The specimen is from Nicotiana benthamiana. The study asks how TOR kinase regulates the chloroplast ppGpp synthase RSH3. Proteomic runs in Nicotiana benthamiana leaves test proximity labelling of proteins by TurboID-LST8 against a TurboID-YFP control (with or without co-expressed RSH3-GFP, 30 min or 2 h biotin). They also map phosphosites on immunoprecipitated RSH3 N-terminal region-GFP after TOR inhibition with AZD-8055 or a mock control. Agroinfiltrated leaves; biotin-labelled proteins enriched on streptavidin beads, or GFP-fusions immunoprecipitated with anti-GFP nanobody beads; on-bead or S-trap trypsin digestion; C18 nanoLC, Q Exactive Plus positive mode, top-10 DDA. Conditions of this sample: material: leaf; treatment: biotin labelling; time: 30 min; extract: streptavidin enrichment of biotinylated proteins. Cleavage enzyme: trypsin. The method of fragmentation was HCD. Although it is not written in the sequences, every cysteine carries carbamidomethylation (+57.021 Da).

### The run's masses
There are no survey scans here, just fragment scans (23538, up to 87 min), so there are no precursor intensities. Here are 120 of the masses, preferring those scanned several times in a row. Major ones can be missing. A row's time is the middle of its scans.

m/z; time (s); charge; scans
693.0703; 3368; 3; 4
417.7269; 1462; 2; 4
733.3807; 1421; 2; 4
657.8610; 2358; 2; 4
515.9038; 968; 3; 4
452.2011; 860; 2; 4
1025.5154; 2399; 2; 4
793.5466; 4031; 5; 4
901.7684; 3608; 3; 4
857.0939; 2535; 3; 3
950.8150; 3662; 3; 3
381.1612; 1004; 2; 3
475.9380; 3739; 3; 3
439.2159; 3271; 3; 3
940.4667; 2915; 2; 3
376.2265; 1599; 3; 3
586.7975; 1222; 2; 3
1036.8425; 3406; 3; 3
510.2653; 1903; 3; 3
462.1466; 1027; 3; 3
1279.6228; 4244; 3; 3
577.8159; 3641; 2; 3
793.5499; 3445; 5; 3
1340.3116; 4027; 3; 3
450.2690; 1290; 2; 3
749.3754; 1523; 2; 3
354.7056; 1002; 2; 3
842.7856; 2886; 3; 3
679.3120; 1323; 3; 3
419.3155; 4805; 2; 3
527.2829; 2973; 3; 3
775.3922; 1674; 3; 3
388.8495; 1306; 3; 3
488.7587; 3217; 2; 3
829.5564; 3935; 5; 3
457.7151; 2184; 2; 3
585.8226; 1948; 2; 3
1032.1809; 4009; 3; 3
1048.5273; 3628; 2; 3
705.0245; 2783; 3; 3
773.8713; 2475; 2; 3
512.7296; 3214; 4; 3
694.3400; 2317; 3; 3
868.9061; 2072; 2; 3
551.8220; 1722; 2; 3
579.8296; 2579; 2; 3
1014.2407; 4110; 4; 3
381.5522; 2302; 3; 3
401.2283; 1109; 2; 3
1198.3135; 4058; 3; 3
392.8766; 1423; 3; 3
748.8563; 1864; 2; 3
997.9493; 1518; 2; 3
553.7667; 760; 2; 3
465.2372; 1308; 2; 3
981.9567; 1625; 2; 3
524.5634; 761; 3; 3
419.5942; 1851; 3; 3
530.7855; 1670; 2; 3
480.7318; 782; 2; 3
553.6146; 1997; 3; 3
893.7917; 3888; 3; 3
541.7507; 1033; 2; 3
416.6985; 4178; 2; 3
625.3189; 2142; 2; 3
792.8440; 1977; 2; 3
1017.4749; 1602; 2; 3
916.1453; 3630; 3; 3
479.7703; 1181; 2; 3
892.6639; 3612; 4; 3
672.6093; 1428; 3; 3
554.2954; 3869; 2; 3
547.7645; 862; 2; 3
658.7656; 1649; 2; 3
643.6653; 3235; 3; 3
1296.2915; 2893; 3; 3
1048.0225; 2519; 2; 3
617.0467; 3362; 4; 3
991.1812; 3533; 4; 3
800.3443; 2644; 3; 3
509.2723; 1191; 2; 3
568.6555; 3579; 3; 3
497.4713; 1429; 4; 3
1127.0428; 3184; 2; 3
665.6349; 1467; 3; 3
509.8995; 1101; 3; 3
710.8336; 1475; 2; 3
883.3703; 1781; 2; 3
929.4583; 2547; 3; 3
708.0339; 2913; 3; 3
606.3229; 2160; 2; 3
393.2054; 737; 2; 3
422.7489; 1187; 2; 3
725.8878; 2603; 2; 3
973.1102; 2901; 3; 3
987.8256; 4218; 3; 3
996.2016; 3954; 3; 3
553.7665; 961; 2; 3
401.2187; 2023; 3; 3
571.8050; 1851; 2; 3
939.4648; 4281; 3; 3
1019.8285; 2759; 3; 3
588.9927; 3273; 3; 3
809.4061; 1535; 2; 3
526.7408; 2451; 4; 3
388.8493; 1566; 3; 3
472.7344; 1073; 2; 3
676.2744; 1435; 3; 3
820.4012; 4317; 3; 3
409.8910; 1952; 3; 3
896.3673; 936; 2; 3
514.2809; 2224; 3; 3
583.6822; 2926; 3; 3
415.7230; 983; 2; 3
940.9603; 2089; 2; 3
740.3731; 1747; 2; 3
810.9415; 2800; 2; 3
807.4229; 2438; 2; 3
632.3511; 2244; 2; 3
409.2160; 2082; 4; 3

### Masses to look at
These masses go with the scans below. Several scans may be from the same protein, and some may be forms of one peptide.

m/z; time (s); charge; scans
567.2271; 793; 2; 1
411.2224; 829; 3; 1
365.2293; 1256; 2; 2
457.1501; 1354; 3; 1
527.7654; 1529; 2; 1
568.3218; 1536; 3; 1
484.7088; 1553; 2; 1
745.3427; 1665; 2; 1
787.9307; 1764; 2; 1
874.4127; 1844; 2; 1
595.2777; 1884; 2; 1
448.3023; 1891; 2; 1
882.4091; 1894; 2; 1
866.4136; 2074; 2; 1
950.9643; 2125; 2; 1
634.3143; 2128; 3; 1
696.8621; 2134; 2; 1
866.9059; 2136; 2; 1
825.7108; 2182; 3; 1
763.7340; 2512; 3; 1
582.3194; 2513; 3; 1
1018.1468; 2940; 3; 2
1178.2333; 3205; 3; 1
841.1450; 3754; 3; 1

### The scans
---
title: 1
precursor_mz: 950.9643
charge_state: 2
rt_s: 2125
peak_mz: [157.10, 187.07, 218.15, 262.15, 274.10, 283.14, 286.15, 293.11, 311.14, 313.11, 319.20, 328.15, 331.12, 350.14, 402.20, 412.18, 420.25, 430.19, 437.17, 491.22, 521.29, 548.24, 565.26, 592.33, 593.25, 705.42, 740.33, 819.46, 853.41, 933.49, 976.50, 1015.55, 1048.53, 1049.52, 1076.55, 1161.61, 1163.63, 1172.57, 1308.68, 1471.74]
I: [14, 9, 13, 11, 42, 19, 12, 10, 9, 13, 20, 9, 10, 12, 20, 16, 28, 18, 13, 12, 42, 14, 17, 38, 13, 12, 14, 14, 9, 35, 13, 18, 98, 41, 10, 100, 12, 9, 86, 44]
Candidates:
#1 GVSGEYFLDNNLATTTAK (0.99)
Source protein: Short-chain dehydrogenase TIC 32, chloroplastic-like (LOC104232624, A0A1U7XCJ6, Nicotiana sylvestris)
Annotation:
218.15  y2
319.20  y3
420.25  y4
521.29  y5
592.33  y6
705.42  y7
819.46  y8
933.49  y9
1048.53  y10
1161.61  y11
1308.68  y12
1471.74  y13
157.10  b2
430.19  b5
593.25  b6
740.33  b7
853.41  b8
283.14  b4-H2O
412.18  b5-H2O
402.20  a5
565.26  a6
187.07  int(GE)
274.10  int(SGE)
293.11  int(EY)
311.14  int(YF)
350.14  int(GEY)

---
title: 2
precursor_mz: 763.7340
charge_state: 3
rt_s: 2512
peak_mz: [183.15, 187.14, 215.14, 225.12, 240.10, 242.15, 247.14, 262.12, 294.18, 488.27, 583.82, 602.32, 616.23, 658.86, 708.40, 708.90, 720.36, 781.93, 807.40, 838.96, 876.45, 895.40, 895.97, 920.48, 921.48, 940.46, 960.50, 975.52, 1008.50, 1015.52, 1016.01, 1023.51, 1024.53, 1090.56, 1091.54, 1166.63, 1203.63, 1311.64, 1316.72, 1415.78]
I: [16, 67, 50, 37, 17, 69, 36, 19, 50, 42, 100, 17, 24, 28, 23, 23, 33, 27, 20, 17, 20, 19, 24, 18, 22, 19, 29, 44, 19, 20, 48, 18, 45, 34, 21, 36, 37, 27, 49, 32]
Candidates:
#1 LQQENNFVILDVRPEAEFK (0.99)
Source protein: Rhodanese-like domain-containing protein 14, chloroplastic (LOC104225852, A0A1U7WMZ5, Nicotiana sylvestris)
Annotation:
294.18  y2
720.36  y6
876.45  y7
975.52  y8
488.27  y8++
1090.56  y9
1203.63  y10
602.32  y10++
1316.72  y11
658.86  y11++
1415.78  y12
708.40  y12++
781.93  y13++
838.96  y14++
895.97  y15++
960.50  y16++
1024.53  y17++
242.15  b2
1015.52  y17-H2O++
1016.01  y17-NH3++
225.12  b2-NH3
247.14  int(FV)
262.12  int(NF)
708.90  y12++ iso1

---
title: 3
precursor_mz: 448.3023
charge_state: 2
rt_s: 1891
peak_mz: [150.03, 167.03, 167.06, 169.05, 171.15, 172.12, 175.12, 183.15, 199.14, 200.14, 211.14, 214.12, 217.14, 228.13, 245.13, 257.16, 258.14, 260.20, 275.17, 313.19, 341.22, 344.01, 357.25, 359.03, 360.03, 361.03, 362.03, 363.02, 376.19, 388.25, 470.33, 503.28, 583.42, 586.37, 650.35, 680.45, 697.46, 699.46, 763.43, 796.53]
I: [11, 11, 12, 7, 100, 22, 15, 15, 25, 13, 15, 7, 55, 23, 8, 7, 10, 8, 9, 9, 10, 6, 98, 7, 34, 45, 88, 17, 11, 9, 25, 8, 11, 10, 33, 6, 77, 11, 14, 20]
Candidates:
#1 VVNILPIK (0.99)
Source protein: Coatomer subunit delta (LOC104231067, A0A1U7WQT8, Nicotiana sylvestris)
Annotation:
260.20  y2
357.25  y3
470.33  y4
583.42  y5
697.46  y6
796.53  y7
199.14  b2
313.19  b3
171.15  a2
183.15  int(LP-CO)
200.14  int(NI-CO)
211.14  int(LP)
214.12  int(VN)
228.13  int(NI)
341.22  int(NIL)

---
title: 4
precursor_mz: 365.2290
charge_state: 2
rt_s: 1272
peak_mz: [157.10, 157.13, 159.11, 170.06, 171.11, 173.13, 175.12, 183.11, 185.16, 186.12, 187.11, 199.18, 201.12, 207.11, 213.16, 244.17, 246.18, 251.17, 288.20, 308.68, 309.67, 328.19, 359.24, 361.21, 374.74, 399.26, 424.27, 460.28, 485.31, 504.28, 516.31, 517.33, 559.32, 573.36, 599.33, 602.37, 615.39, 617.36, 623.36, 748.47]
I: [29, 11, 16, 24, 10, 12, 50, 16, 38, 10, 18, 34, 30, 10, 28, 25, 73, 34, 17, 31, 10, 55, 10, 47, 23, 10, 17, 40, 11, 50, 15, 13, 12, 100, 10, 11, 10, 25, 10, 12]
Candidates:
#1 GVLVDVK (0.65)
Source protein: Actinidain (LOC104225040, A0A1U7W4Z0, Nicotiana sylvestris), if the peptide is right
Annotation:
246.18  y2
361.21  y3
460.28  y4
573.36  y5
157.10  b2
328.19  int(LVD)

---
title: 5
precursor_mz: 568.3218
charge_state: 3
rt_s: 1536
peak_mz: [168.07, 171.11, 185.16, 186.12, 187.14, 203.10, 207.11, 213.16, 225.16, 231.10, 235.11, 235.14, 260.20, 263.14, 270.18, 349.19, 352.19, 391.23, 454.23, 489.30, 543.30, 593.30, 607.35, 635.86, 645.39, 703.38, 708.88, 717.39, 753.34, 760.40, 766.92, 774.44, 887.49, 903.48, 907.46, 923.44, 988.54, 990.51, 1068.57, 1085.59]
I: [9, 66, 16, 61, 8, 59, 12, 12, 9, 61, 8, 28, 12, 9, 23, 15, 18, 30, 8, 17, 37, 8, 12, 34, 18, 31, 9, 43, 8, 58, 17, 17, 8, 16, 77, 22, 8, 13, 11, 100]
Candidates:
#1 GIVYGKPTNQGVTQLK (0.99)
Source protein: Ribosomal protein L15 (LOC104229169, A0A1U7X0R3, Nicotiana sylvestris)
Annotation:
260.20  y2
489.30  y4
645.39  y6
887.49  y8
988.54  y9
1085.59  y10
543.30  y10++
607.35  y11++
635.86  y12++
717.39  y13++
766.92  y14++
171.11  b2
270.18  b3
1068.57  y10-NH3
708.88  y13-NH3++
185.16  int(IV-CO)
186.12  int(GK)
213.16  int(IV)
235.14  int(VY-CO)
263.14  int(VY)
349.19  int(YGK)
Likely also present: TEFGPSQPFK [z=2] - b2 231.10, y3 391.23, y6 703.38, y7 760.40, y8 907.46

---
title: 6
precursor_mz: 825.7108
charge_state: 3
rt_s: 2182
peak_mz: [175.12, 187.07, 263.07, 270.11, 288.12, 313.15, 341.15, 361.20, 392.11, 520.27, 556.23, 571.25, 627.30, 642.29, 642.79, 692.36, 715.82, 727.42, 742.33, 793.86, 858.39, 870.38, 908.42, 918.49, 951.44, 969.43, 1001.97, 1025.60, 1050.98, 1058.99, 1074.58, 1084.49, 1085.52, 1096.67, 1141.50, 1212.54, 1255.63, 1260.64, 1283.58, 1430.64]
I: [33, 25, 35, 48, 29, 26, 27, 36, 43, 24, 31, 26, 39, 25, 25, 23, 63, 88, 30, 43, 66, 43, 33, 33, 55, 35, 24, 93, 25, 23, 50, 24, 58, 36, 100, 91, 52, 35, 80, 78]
Candidates:
#1 EGTANTSVEGVFAAGDVQDHEWR (0.99)
Source protein: Thioredoxin reductase (LOC104218345, A0A1U7VL85, Nicotiana sylvestris)
Annotation:
175.12  y1
361.20  y2
627.30  y4
742.33  y5
870.38  y6
1084.49  y8
1141.50  y9
571.25  y9++
1212.54  y10
1283.58  y11
642.29  y11++
1430.64  y12
715.82  y12++
793.86  y14++
858.39  y15++
951.44  y17++
1001.97  y18++
1058.99  y19++
187.07  b2
288.12  b3
1085.52  y20-H2O++
270.11  b3-H2O
341.15  b4-H2O
556.23  b6-H2O
642.79  y11++ iso1

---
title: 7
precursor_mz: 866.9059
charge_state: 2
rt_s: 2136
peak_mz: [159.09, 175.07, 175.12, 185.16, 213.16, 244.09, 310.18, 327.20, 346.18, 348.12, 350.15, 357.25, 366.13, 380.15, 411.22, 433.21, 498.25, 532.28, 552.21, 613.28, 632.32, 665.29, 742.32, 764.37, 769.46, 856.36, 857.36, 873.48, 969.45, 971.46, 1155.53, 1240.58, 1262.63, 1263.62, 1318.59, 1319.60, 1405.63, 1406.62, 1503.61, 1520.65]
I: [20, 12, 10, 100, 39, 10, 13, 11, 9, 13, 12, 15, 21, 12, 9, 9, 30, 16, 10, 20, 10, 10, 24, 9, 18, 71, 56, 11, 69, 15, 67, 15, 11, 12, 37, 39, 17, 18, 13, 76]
Candidates:
#1 VLN(deam)SYWINEDSTYK (0.60)
Source protein: Ribosomal protein L15 (LOC104229169, A0A1U7X0R3, Nicotiana sylvestris), if the peptide is right
Annotation:
310.18  y2
411.22  y3
498.25  y4
613.28  y5
742.32  y6
856.36  y7
969.45  y8
1155.53  y9
1318.59  y10
1405.63  y11
1520.65  y12
213.16  b2
764.37  b6
1503.61  y12-NH3
1406.62  b12-NH3
185.16  a2
244.09  int(NE)
348.12  int(N(deam)SY-H2O)
350.15  int(YW)
366.13  int(N(deam)SY)
552.21  int(N(deam)SYW)
159.09  W immonium
1319.60  y10 iso1

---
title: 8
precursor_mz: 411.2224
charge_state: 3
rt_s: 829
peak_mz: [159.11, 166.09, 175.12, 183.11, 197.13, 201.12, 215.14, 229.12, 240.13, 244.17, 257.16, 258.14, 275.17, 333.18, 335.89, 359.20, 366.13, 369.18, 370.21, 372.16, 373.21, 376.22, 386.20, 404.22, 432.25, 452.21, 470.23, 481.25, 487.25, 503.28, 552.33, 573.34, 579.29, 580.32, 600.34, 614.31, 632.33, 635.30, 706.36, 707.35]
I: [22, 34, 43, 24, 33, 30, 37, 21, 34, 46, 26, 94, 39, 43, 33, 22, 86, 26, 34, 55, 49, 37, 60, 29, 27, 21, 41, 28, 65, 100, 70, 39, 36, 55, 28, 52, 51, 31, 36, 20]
Candidates:
#1 KETQLEVEQK (0.99)
Source protein: a variant or close relative of Uncharacterized protein LOC104221959 (LOC104221959, A0A1U7VU59, Nicotiana sylvestris)
Annotation:
275.17  y2
404.22  y3
503.28  y4
632.33  y5
373.21  y6++
258.14  b2
359.20  b3
487.25  b4
600.34  b5
257.16  y2-H2O
386.20  y3-H2O
614.31  y5-H2O
240.13  b2-H2O
470.23  b4-NH3
201.12  int(EV-CO)
229.12  int(EV)

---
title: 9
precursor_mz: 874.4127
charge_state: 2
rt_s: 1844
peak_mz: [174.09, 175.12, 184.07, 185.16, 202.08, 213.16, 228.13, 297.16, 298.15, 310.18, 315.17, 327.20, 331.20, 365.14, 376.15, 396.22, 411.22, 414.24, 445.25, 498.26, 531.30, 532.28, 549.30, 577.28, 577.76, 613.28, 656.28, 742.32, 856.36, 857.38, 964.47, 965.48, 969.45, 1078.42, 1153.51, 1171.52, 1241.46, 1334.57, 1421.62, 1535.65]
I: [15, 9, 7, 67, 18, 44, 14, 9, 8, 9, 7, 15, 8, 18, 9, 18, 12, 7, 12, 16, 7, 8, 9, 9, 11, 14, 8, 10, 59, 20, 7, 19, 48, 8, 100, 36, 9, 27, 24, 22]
Candidates:
#1 VLNSYW(ox)INEDSTYK (0.90)
Source protein: Ribosomal protein L15 (LOC104229169, A0A1U7X0R3, Nicotiana sylvestris)
Annotation:
310.18  y2
411.22  y3
498.26  y4
613.28  y5
742.32  y6
856.36  y7
969.45  y8
1171.52  y9
1334.57  y10
1421.62  y11
1535.65  y12
213.16  b2
327.20  b3
414.24  b4
1153.51  y9-H2O
577.76  y9-NH3++
396.22  b4-H2O
185.16  a2
174.09  int(NS-CO)
184.07  int(NS-H2O)
202.08  int(NS)
228.13  int(LN)
297.16  int(LNS-H2O)
315.17  int(LNS)
365.14  int(NSY)

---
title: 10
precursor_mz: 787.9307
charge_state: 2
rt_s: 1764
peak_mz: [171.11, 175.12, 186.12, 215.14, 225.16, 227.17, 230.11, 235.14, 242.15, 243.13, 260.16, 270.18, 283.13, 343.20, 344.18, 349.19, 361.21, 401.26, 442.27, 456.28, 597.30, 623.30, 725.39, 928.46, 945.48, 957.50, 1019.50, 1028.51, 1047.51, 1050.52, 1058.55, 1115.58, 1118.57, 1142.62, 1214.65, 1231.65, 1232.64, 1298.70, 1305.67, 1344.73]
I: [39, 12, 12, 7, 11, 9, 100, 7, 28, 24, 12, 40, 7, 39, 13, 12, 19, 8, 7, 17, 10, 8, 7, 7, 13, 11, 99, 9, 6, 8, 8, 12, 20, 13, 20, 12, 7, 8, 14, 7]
Relative to scan 5, this peptide measures about 128.10 Da lighter. Shared peaks include scan 5's b2 and b3. Moved by the same mass: that scan's y4 to 361.21 (y3 here), y10 to 957.50 (y9 here).
Candidates:
#1 GIVYGKPTNQGVTQL (0.99)
Source protein: Ribosomal protein L15 (LOC104229169, A0A1U7X0R3, Nicotiana sylvestris)
Annotation:
260.16  y2
361.21  y3
957.50  y9
1142.62  y11
1305.67  y12
171.11  b2
270.18  b3
1058.55  b10
1115.58  b11
1214.65  b12
242.15  y2-H2O
243.13  y2-NH3
343.20  y3-H2O
344.18  y3-NH3
442.27  y4-H2O
349.19  int(YGK)
597.30  int(PTNQGV)

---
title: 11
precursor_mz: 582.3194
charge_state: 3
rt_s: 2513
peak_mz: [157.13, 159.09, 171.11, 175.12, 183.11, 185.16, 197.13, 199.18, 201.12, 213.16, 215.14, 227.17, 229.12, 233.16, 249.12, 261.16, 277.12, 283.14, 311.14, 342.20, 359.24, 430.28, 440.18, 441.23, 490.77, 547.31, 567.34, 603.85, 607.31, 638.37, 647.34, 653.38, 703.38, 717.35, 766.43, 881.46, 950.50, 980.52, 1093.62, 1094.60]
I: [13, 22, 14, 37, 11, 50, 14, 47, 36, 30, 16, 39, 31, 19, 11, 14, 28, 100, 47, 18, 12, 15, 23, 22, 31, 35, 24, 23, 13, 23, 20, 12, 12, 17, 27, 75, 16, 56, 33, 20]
Candidates:
#1 YFEVILVDQAHAAIR (0.99)
Source protein: Ribosomal protein L15 (LOC104229169, A0A1U7X0R3, Nicotiana sylvestris)
Annotation:
175.12  y1
359.24  y3
430.28  y4
567.34  y5
638.37  y6
766.43  y7
881.46  y8
441.23  y8++
980.52  y9
490.77  y9++
1093.62  y10
547.31  y10++
603.85  y11++
653.38  y12++
311.14  b2
440.18  b3
283.14  a2
185.16  int(VI-CO)
199.18  int(IL-CO)
201.12  int(EV-CO)
213.16  int(VI)
227.17  int(IL)
229.12  int(EV)
249.12  int(FE-CO)
277.12  int(FE)
342.20  int(EVI)

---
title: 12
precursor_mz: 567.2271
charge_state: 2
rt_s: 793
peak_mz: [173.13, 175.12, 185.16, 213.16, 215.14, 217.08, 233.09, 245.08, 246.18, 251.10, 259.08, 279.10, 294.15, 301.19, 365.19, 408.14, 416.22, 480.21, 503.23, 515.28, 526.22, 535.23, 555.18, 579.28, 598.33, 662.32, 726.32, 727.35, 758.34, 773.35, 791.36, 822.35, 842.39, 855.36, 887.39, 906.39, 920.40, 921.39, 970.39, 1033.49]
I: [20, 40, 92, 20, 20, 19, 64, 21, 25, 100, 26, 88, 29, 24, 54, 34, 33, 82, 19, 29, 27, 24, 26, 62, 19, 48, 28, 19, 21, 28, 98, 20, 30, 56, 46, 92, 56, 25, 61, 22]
Candidates:
#1 YDEM(ox)VDAM(ox)K (0.99)
Source protein: 14-3-3 protein 9-like isoform X1 (LOC104239739, A0A1U7Y1V9, Nicotiana sylvestris)
Annotation:
294.15  y2
365.19  y3
480.21  y4
579.28  y5
726.32  y6
855.36  y7
970.39  y8
279.10  b2
408.14  b3
555.18  b4
301.19  y3-CH4SO
416.22  y4-CH4SO
515.28  y5-CH4SO
662.32  y6-CH4SO
791.36  y7-CH4SO
906.39  y8-CH4SO
251.10  a2
535.23  precursor-CH4SO++

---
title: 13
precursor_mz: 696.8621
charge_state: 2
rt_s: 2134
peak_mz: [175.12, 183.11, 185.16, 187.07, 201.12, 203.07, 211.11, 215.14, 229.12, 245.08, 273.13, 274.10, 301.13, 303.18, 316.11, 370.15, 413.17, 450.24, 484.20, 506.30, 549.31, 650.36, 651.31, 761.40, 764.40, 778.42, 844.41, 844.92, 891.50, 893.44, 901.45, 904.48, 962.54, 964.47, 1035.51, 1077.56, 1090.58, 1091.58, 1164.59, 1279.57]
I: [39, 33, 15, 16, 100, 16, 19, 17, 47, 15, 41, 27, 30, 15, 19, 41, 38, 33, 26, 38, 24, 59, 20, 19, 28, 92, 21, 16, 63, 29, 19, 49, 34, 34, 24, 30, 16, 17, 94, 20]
Candidates:
#1 EVSDALQTVFQR (0.99)
Source protein: Uncharacterized protein At1g47420, mitochondrial-like (LOC104232063, A0A1U7WU74, Nicotiana sylvestris)
Annotation:
175.12  y1
303.18  y2
450.24  y3
549.31  y4
650.36  y5
778.42  y6
891.50  y7
962.54  y8
1077.56  y9
1164.59  y10
229.12  b2
844.41  b8
761.40  y6-NH3
211.11  b2-H2O
413.17  b4-H2O
484.20  b5-H2O
201.12  a2
187.07  int(DA)
203.07  int(SD)
274.10  int(SDA)

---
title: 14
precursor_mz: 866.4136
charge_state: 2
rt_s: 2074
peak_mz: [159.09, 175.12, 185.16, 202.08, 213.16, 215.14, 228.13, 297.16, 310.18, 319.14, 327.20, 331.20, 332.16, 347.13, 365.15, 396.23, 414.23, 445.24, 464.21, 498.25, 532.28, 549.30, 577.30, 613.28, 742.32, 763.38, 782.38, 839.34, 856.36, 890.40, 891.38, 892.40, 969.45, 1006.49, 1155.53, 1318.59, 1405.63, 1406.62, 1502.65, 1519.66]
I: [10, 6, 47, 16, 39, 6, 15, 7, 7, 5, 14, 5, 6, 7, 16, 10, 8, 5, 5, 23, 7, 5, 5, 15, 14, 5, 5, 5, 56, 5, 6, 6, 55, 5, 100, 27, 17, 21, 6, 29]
Relative to scan 9, this peptide measures about 16.00 Da lighter. Recurring here: that scan's b3, b4, y2, y4, y5, y6, y7 and y8. Moved by the same mass: scan 9's y9 to 1155.53, y10 to 1318.59, y11 to 1405.63, y12 to 1519.66.
Candidates:
#1 VLNSYWINEDSTYK (0.99)
Source protein: Ribosomal protein L15 (LOC104229169, A0A1U7X0R3, Nicotiana sylvestris)
Annotation:
310.18  y2
498.25  y4
613.28  y5
742.32  y6
856.36  y7
969.45  y8
1155.53  y9
1318.59  y10
1405.63  y11
1519.66  y12
213.16  b2
327.20  b3
414.23  b4
763.38  b6
839.34  y7-NH3
396.23  b4-H2O
185.16  a2
202.08  int(NS)
228.13  int(LN)
347.13  int(NSY-H2O)
365.15  int(NSY)
159.09  W immonium
1406.62  y11 iso1

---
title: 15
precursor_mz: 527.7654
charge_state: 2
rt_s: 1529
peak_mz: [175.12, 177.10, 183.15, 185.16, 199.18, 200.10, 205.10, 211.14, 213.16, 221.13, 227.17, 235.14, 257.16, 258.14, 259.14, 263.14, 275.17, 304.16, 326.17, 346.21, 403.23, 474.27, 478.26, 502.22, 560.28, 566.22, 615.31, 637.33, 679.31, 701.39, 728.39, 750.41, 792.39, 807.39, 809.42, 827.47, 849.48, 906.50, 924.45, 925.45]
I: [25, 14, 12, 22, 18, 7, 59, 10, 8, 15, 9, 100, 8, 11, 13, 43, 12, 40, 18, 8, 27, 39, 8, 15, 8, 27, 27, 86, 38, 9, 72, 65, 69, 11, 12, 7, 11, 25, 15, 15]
Candidates:
#1 YVLLEM(ox)DR (0.99)
Source protein: Methyltransferase (LOC104241283, A0A1U7Y5K5, Nicotiana sylvestris)
Annotation:
175.12  y1
566.22  y4
679.31  y5
792.39  y6
263.14  b2
502.22  y4-CH4SO
615.31  y5-CH4SO
728.39  y6-CH4SO
701.39  b6-CH4SO
235.14  a2
Likely also present: FGVIYAGAQK [z=2] - b2 205.10, y2 275.17, b3 304.16, y3 346.21, y4 403.23, y5 474.27, y6 637.33, y7 750.41, y8 849.48, y9 906.50

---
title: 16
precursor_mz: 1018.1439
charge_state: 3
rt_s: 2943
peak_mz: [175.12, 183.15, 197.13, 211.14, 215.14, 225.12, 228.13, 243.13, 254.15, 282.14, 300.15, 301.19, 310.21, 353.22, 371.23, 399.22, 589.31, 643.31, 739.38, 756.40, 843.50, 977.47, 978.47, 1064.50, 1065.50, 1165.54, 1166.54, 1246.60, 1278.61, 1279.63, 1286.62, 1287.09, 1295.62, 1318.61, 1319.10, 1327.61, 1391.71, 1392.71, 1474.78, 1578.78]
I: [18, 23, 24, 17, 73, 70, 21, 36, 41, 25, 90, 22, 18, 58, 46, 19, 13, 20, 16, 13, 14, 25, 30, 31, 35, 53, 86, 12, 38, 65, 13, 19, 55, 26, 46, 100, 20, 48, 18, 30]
Candidates:
#1 ELGVPIEMHDYLTGGFTANTSLAHYCR (0.40)
Annotation:
175.12  y1
1327.61  y23++
243.13  b2
300.15  b3
399.22  b4
1318.61  y23-H2O++
1319.10  y23-NH3++
225.12  b2-H2O
282.14  b3-H2O
1065.50  b20-NH3++
1165.54  b22-NH3++
215.14  a2
371.23  a4
183.15  int(PI-CO)
197.13  int(VP)
211.14  int(PI)
254.15  int(GVP)
310.21  int(VPI)

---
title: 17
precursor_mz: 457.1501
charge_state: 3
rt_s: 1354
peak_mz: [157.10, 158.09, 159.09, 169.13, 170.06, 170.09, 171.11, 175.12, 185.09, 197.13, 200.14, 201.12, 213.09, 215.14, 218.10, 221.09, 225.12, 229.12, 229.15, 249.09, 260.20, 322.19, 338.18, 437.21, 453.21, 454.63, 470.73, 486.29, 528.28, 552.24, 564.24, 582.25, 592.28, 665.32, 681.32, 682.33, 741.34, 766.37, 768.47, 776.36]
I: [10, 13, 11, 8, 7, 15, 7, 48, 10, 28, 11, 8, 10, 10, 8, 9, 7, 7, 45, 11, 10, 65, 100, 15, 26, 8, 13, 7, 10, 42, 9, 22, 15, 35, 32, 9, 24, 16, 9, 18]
Candidates: unknown

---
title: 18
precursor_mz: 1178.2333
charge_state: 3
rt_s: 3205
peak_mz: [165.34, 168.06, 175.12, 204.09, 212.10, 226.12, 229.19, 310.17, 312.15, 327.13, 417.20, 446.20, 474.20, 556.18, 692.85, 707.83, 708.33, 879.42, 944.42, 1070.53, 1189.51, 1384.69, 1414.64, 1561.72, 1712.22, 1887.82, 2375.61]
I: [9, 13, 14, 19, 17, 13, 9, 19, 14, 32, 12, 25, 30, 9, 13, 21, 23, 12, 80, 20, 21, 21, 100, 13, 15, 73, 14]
Candidates:
#1 DTISPIESQVSNIFIPNDFPQSGDETYNLYK picked at isotope +1 (0.60)
Source protein: Protein Ycf2 (ycf2-A, Q3C1N4, Nicotiana sylvestris), if the peptide is right
Annotation:
310.17  y2
1414.64  y12
707.83  y12++
1561.72  y13
1887.82  y16
944.42  y16++
417.20  b4
1070.53  b10
1384.69  b13
312.15  b3-H2O
212.10  int(PN)
226.12  int(PQ)
327.13  int(PND)
474.20  int(PNDF)
708.33  y12++ iso1

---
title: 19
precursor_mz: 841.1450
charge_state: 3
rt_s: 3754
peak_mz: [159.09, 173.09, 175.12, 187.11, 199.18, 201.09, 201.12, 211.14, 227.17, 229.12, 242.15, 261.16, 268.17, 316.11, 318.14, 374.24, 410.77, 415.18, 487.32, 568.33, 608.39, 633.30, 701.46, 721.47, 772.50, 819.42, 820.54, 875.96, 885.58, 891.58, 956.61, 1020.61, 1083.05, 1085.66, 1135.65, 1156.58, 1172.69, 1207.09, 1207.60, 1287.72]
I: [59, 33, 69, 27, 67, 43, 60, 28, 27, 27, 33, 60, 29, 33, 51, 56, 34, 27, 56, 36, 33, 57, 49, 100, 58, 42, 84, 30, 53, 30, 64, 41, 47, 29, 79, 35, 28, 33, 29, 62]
Candidates:
#1 QRPLLIVAEDVDSEALATLILNK (0.99)
Source protein: a variant or close relative of Chaperonin CPN60-2, mitochondrial-like (LOC104211120, A0A1U7V0A8, Nicotiana sylvestris)
Annotation:
261.16  y2
374.24  y3
487.32  y4
701.46  y6
772.50  y7
885.58  y8
956.61  y9
1085.66  y10
1172.69  y11
1287.72  y12
608.39  b5
721.47  b6
820.54  b7
410.77  b7++
891.58  b8
1020.61  b9
1135.65  b10
568.33  b10++
173.09  int(AT)
199.18  int(LL-CO)
201.09  int(AE)
211.14  int(PL)
227.17  int(LL)
316.11  int(AED)
415.18  int(VAED)

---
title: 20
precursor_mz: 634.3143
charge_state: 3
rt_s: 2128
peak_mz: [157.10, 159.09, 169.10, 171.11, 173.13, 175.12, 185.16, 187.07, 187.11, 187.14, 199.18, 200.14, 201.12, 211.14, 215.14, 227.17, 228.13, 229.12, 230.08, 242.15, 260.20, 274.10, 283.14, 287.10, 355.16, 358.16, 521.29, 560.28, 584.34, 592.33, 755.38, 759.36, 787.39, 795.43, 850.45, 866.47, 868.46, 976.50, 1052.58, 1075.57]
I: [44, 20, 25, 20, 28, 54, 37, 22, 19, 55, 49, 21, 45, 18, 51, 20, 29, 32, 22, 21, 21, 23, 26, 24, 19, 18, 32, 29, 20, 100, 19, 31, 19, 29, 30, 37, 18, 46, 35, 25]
The same neutral mass as scan 1, at another charge and at about the same time. Shared peaks include scan 1's b2, y5 and y6.
Candidates:
#1 GVSGEYFLDNNLATTTAK (0.60)
Source protein: Short-chain dehydrogenase TIC 32, chloroplastic-like (LOC104232624, A0A1U7XCJ6, Nicotiana sylvestris), if the peptide is right
Annotation:
521.29  y5
592.33  y6
157.10  b2
200.14  y2-H2O
201.12  y2-NH3
283.14  b4-H2O
274.10  int(SGE)

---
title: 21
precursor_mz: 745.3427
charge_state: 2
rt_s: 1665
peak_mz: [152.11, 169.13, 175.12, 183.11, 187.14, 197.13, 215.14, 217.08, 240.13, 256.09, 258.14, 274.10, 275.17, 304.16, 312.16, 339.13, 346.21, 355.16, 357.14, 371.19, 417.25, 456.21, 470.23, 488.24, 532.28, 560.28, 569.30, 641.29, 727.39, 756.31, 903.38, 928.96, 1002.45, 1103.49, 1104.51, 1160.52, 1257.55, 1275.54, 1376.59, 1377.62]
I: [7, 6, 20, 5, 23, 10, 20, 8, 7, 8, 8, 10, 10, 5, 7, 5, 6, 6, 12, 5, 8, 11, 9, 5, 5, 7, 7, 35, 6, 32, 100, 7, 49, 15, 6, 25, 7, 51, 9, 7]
Candidates:
#1 LTDGTVFDSSYER (0.99)
Source protein: peptidylprolyl isomerase (LOC104235976, A0A1U7XPM1, Nicotiana sylvestris)
Annotation:
175.12  y1
304.16  y2
641.29  y5
756.31  y6
903.38  y7
1002.45  y8
1103.49  y9
1160.52  y10
1275.54  y11
1376.59  y12
215.14  b2
488.24  b5
197.13  b2-H2O
312.16  b3-H2O
470.23  b5-H2O
569.30  b6-H2O
187.14  a2
217.08  int(TD)
240.13  int(GTV-H2O)
256.09  int(TDG-H2O)
258.14  int(GTV)
274.10  int(TDG)

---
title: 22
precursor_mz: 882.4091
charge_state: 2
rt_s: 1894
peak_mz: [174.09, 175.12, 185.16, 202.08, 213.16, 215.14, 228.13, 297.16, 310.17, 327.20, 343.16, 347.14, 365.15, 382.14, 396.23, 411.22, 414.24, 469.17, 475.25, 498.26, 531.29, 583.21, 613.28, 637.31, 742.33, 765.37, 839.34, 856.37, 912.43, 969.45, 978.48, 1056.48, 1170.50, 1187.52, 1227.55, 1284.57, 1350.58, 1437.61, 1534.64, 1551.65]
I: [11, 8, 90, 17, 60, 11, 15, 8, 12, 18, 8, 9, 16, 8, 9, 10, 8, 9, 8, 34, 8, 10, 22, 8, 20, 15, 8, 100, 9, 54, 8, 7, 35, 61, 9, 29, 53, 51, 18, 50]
Compared with scan 14, this peptide measures about 31.99 Da heavier. Recurring here: that scan's b3, b4, y2, y4, y5, y6, y7 and y8. Shifted by that mass: that scan's y9 to 1187.52, y10 to 1350.58, y11 to 1437.61, y12 to 1551.65.
Candidates:
#1 VLNSYW(diox)INEDSTYK (0.90)
Source protein: Ribosomal protein L15 (LOC104229169, A0A1U7X0R3, Nicotiana sylvestris)
Annotation:
310.17  y2
411.22  y3
498.26  y4
613.28  y5
742.33  y6
856.37  y7
969.45  y8
1187.52  y9
1350.58  y10
1437.61  y11
1551.65  y12
213.16  b2
327.20  b3
414.24  b4
839.34  y7-NH3
1170.50  y9-NH3
1534.64  y12-NH3
396.23  b4-H2O
185.16  a2
174.09  int(NS-CO)
202.08  int(NS)
228.13  int(LN)
347.14  int(NSY-H2O)
365.15  int(NSY)
382.14  int(YW(diox))
469.17  int(SYW(diox))
583.21  int(NSYW(diox))

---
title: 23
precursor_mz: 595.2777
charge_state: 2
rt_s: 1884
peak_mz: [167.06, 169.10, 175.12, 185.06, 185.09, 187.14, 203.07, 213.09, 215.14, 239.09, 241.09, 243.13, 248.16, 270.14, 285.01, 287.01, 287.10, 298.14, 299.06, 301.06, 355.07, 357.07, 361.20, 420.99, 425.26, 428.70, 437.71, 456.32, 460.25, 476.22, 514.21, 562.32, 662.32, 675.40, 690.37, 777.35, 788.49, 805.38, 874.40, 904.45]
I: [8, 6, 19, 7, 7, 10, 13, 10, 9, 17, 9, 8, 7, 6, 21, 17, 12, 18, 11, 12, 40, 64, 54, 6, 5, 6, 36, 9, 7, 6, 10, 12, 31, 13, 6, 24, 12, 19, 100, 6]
Candidates:
#1 DSLPDSVDWR (0.99)
Source protein: Actinidain (LOC104225040, A0A1U7W4Z0, Nicotiana sylvestris)
Annotation:
175.12  y1
361.20  y2
476.22  y3
662.32  y5
777.35  y6
874.40  y7
437.71  y7++
203.07  b2
428.70  y7-H2O++
185.06  b2-H2O
298.14  b3-H2O
185.09  int(PD-CO)
213.09  int(PD)
514.21  int(PDSVD)

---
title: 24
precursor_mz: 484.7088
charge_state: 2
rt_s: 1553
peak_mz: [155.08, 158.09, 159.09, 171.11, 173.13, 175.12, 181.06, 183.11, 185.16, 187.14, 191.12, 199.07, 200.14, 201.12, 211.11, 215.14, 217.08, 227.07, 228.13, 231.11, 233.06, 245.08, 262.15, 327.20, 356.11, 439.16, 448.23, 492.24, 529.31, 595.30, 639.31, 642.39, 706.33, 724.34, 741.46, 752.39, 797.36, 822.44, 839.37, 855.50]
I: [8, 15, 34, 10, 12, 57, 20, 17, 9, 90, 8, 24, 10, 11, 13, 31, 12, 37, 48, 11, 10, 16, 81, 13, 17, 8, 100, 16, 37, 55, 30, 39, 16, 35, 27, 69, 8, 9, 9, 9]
Candidates:
#1 EDEFWSR (0.99)
Source protein: Thioredoxin reductase (LOC104218345, A0A1U7VL85, Nicotiana sylvestris)
Annotation:
175.12  y1
262.15  y2
448.23  y3
595.30  y4
724.34  y5
839.37  y6
245.08  b2
158.09  y1-NH3
706.33  y5-H2O
227.07  b2-H2O
356.11  b3-H2O
217.08  a2
159.09  W immonium

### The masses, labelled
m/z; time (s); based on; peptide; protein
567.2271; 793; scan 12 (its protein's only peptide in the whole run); YDEM(ox)VDAM(ox)K; 14-3-3 protein 9-like isoform X1 (A0A1U7Y1V9) (rests on one peptide)
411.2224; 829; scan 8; KETQLEVEQK; a variant or close relative of Uncharacterized protein LOC104221959 (A0A1U7VU59)
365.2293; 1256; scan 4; GVLVDVK (uncertain); Actinidain (A0A1U7W4Z0), if the peptide is right
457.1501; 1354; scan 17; no label; -
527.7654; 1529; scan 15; YVLLEM(ox)DR; Methyltransferase (A0A1U7Y5K5)
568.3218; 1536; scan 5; GIVYGKPTNQGVTQLK; Ribosomal protein L15 (A0A1U7X0R3)
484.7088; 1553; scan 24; EDEFWSR; Thioredoxin reductase (A0A1U7VL85)
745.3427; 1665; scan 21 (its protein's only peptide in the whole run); LTDGTVFDSSYER; peptidylprolyl isomerase (A0A1U7XPM1) (rests on one peptide)
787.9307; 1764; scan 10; GIVYGKPTNQGVTQL; Ribosomal protein L15 (A0A1U7X0R3)
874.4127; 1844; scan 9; VLNSYW(ox)INEDSTYK; Ribosomal protein L15 (A0A1U7X0R3)
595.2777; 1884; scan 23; DSLPDSVDWR; Actinidain (A0A1U7W4Z0)
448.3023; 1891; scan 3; VVNILPIK; Coatomer subunit delta (A0A1U7WQT8)
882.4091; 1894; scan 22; VLNSYW(diox)INEDSTYK; Ribosomal protein L15 (A0A1U7X0R3)
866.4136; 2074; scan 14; VLNSYWINEDSTYK; Ribosomal protein L15 (A0A1U7X0R3)
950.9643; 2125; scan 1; GVSGEYFLDNNLATTTAK; Short-chain dehydrogenase TIC 32, chloroplastic-like (A0A1U7XCJ6)
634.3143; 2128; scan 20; GVSGEYFLDNNLATTTAK (uncertain); Short-chain dehydrogenase TIC 32, chloroplastic-like (A0A1U7XCJ6), if the peptide is right
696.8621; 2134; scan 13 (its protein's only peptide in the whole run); EVSDALQTVFQR; Uncharacterized protein At1g47420, mitochondrial-like (A0A1U7WU74) (rests on one peptide)
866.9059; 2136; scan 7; VLN(deam)SYWINEDSTYK (uncertain); Ribosomal protein L15 (A0A1U7X0R3), if the peptide is right
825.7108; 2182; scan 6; EGTANTSVEGVFAAGDVQDHEWR; Thioredoxin reductase (A0A1U7VL85)
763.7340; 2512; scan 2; LQQENNFVILDVRPEAEFK; Rhodanese-like domain-containing protein 14, chloroplastic (A0A1U7WMZ5)
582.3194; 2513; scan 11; YFEVILVDQAHAAIR; Ribosomal protein L15 (A0A1U7X0R3)
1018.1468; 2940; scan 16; ELGVPIEMHDYLTGGFTANTSLAHYCR (only a guess); -
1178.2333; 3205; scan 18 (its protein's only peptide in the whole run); DTISPIESQVSNIFIPNDFPQSGDETYNLYK picked at isotope +1 (uncertain); ycf2-A, if the peptide is right (rests on one peptide)
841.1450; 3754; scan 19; QRPLLIVAEDVDSEALATLILNK; a variant or close relative of Chaperonin CPN60-2, mitochondrial-like (A0A1U7V0A8)

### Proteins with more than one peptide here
- Scans 5, 9, 10, 11, 14 and 22: 4 peptides of Ribosomal protein L15 (LOC104229169, A0A1U7X0R3, Nicotiana sylvestris). These scans cover residues 78-93 and 115-143 of its 204 residues. Scan 7 may belong here too.
- Scans 6 and 24: 2 peptides of Thioredoxin reductase (LOC104218345, A0A1U7VL85, Nicotiana sylvestris). These scans cover residues 227-233 and 370-392 of its 550 residues.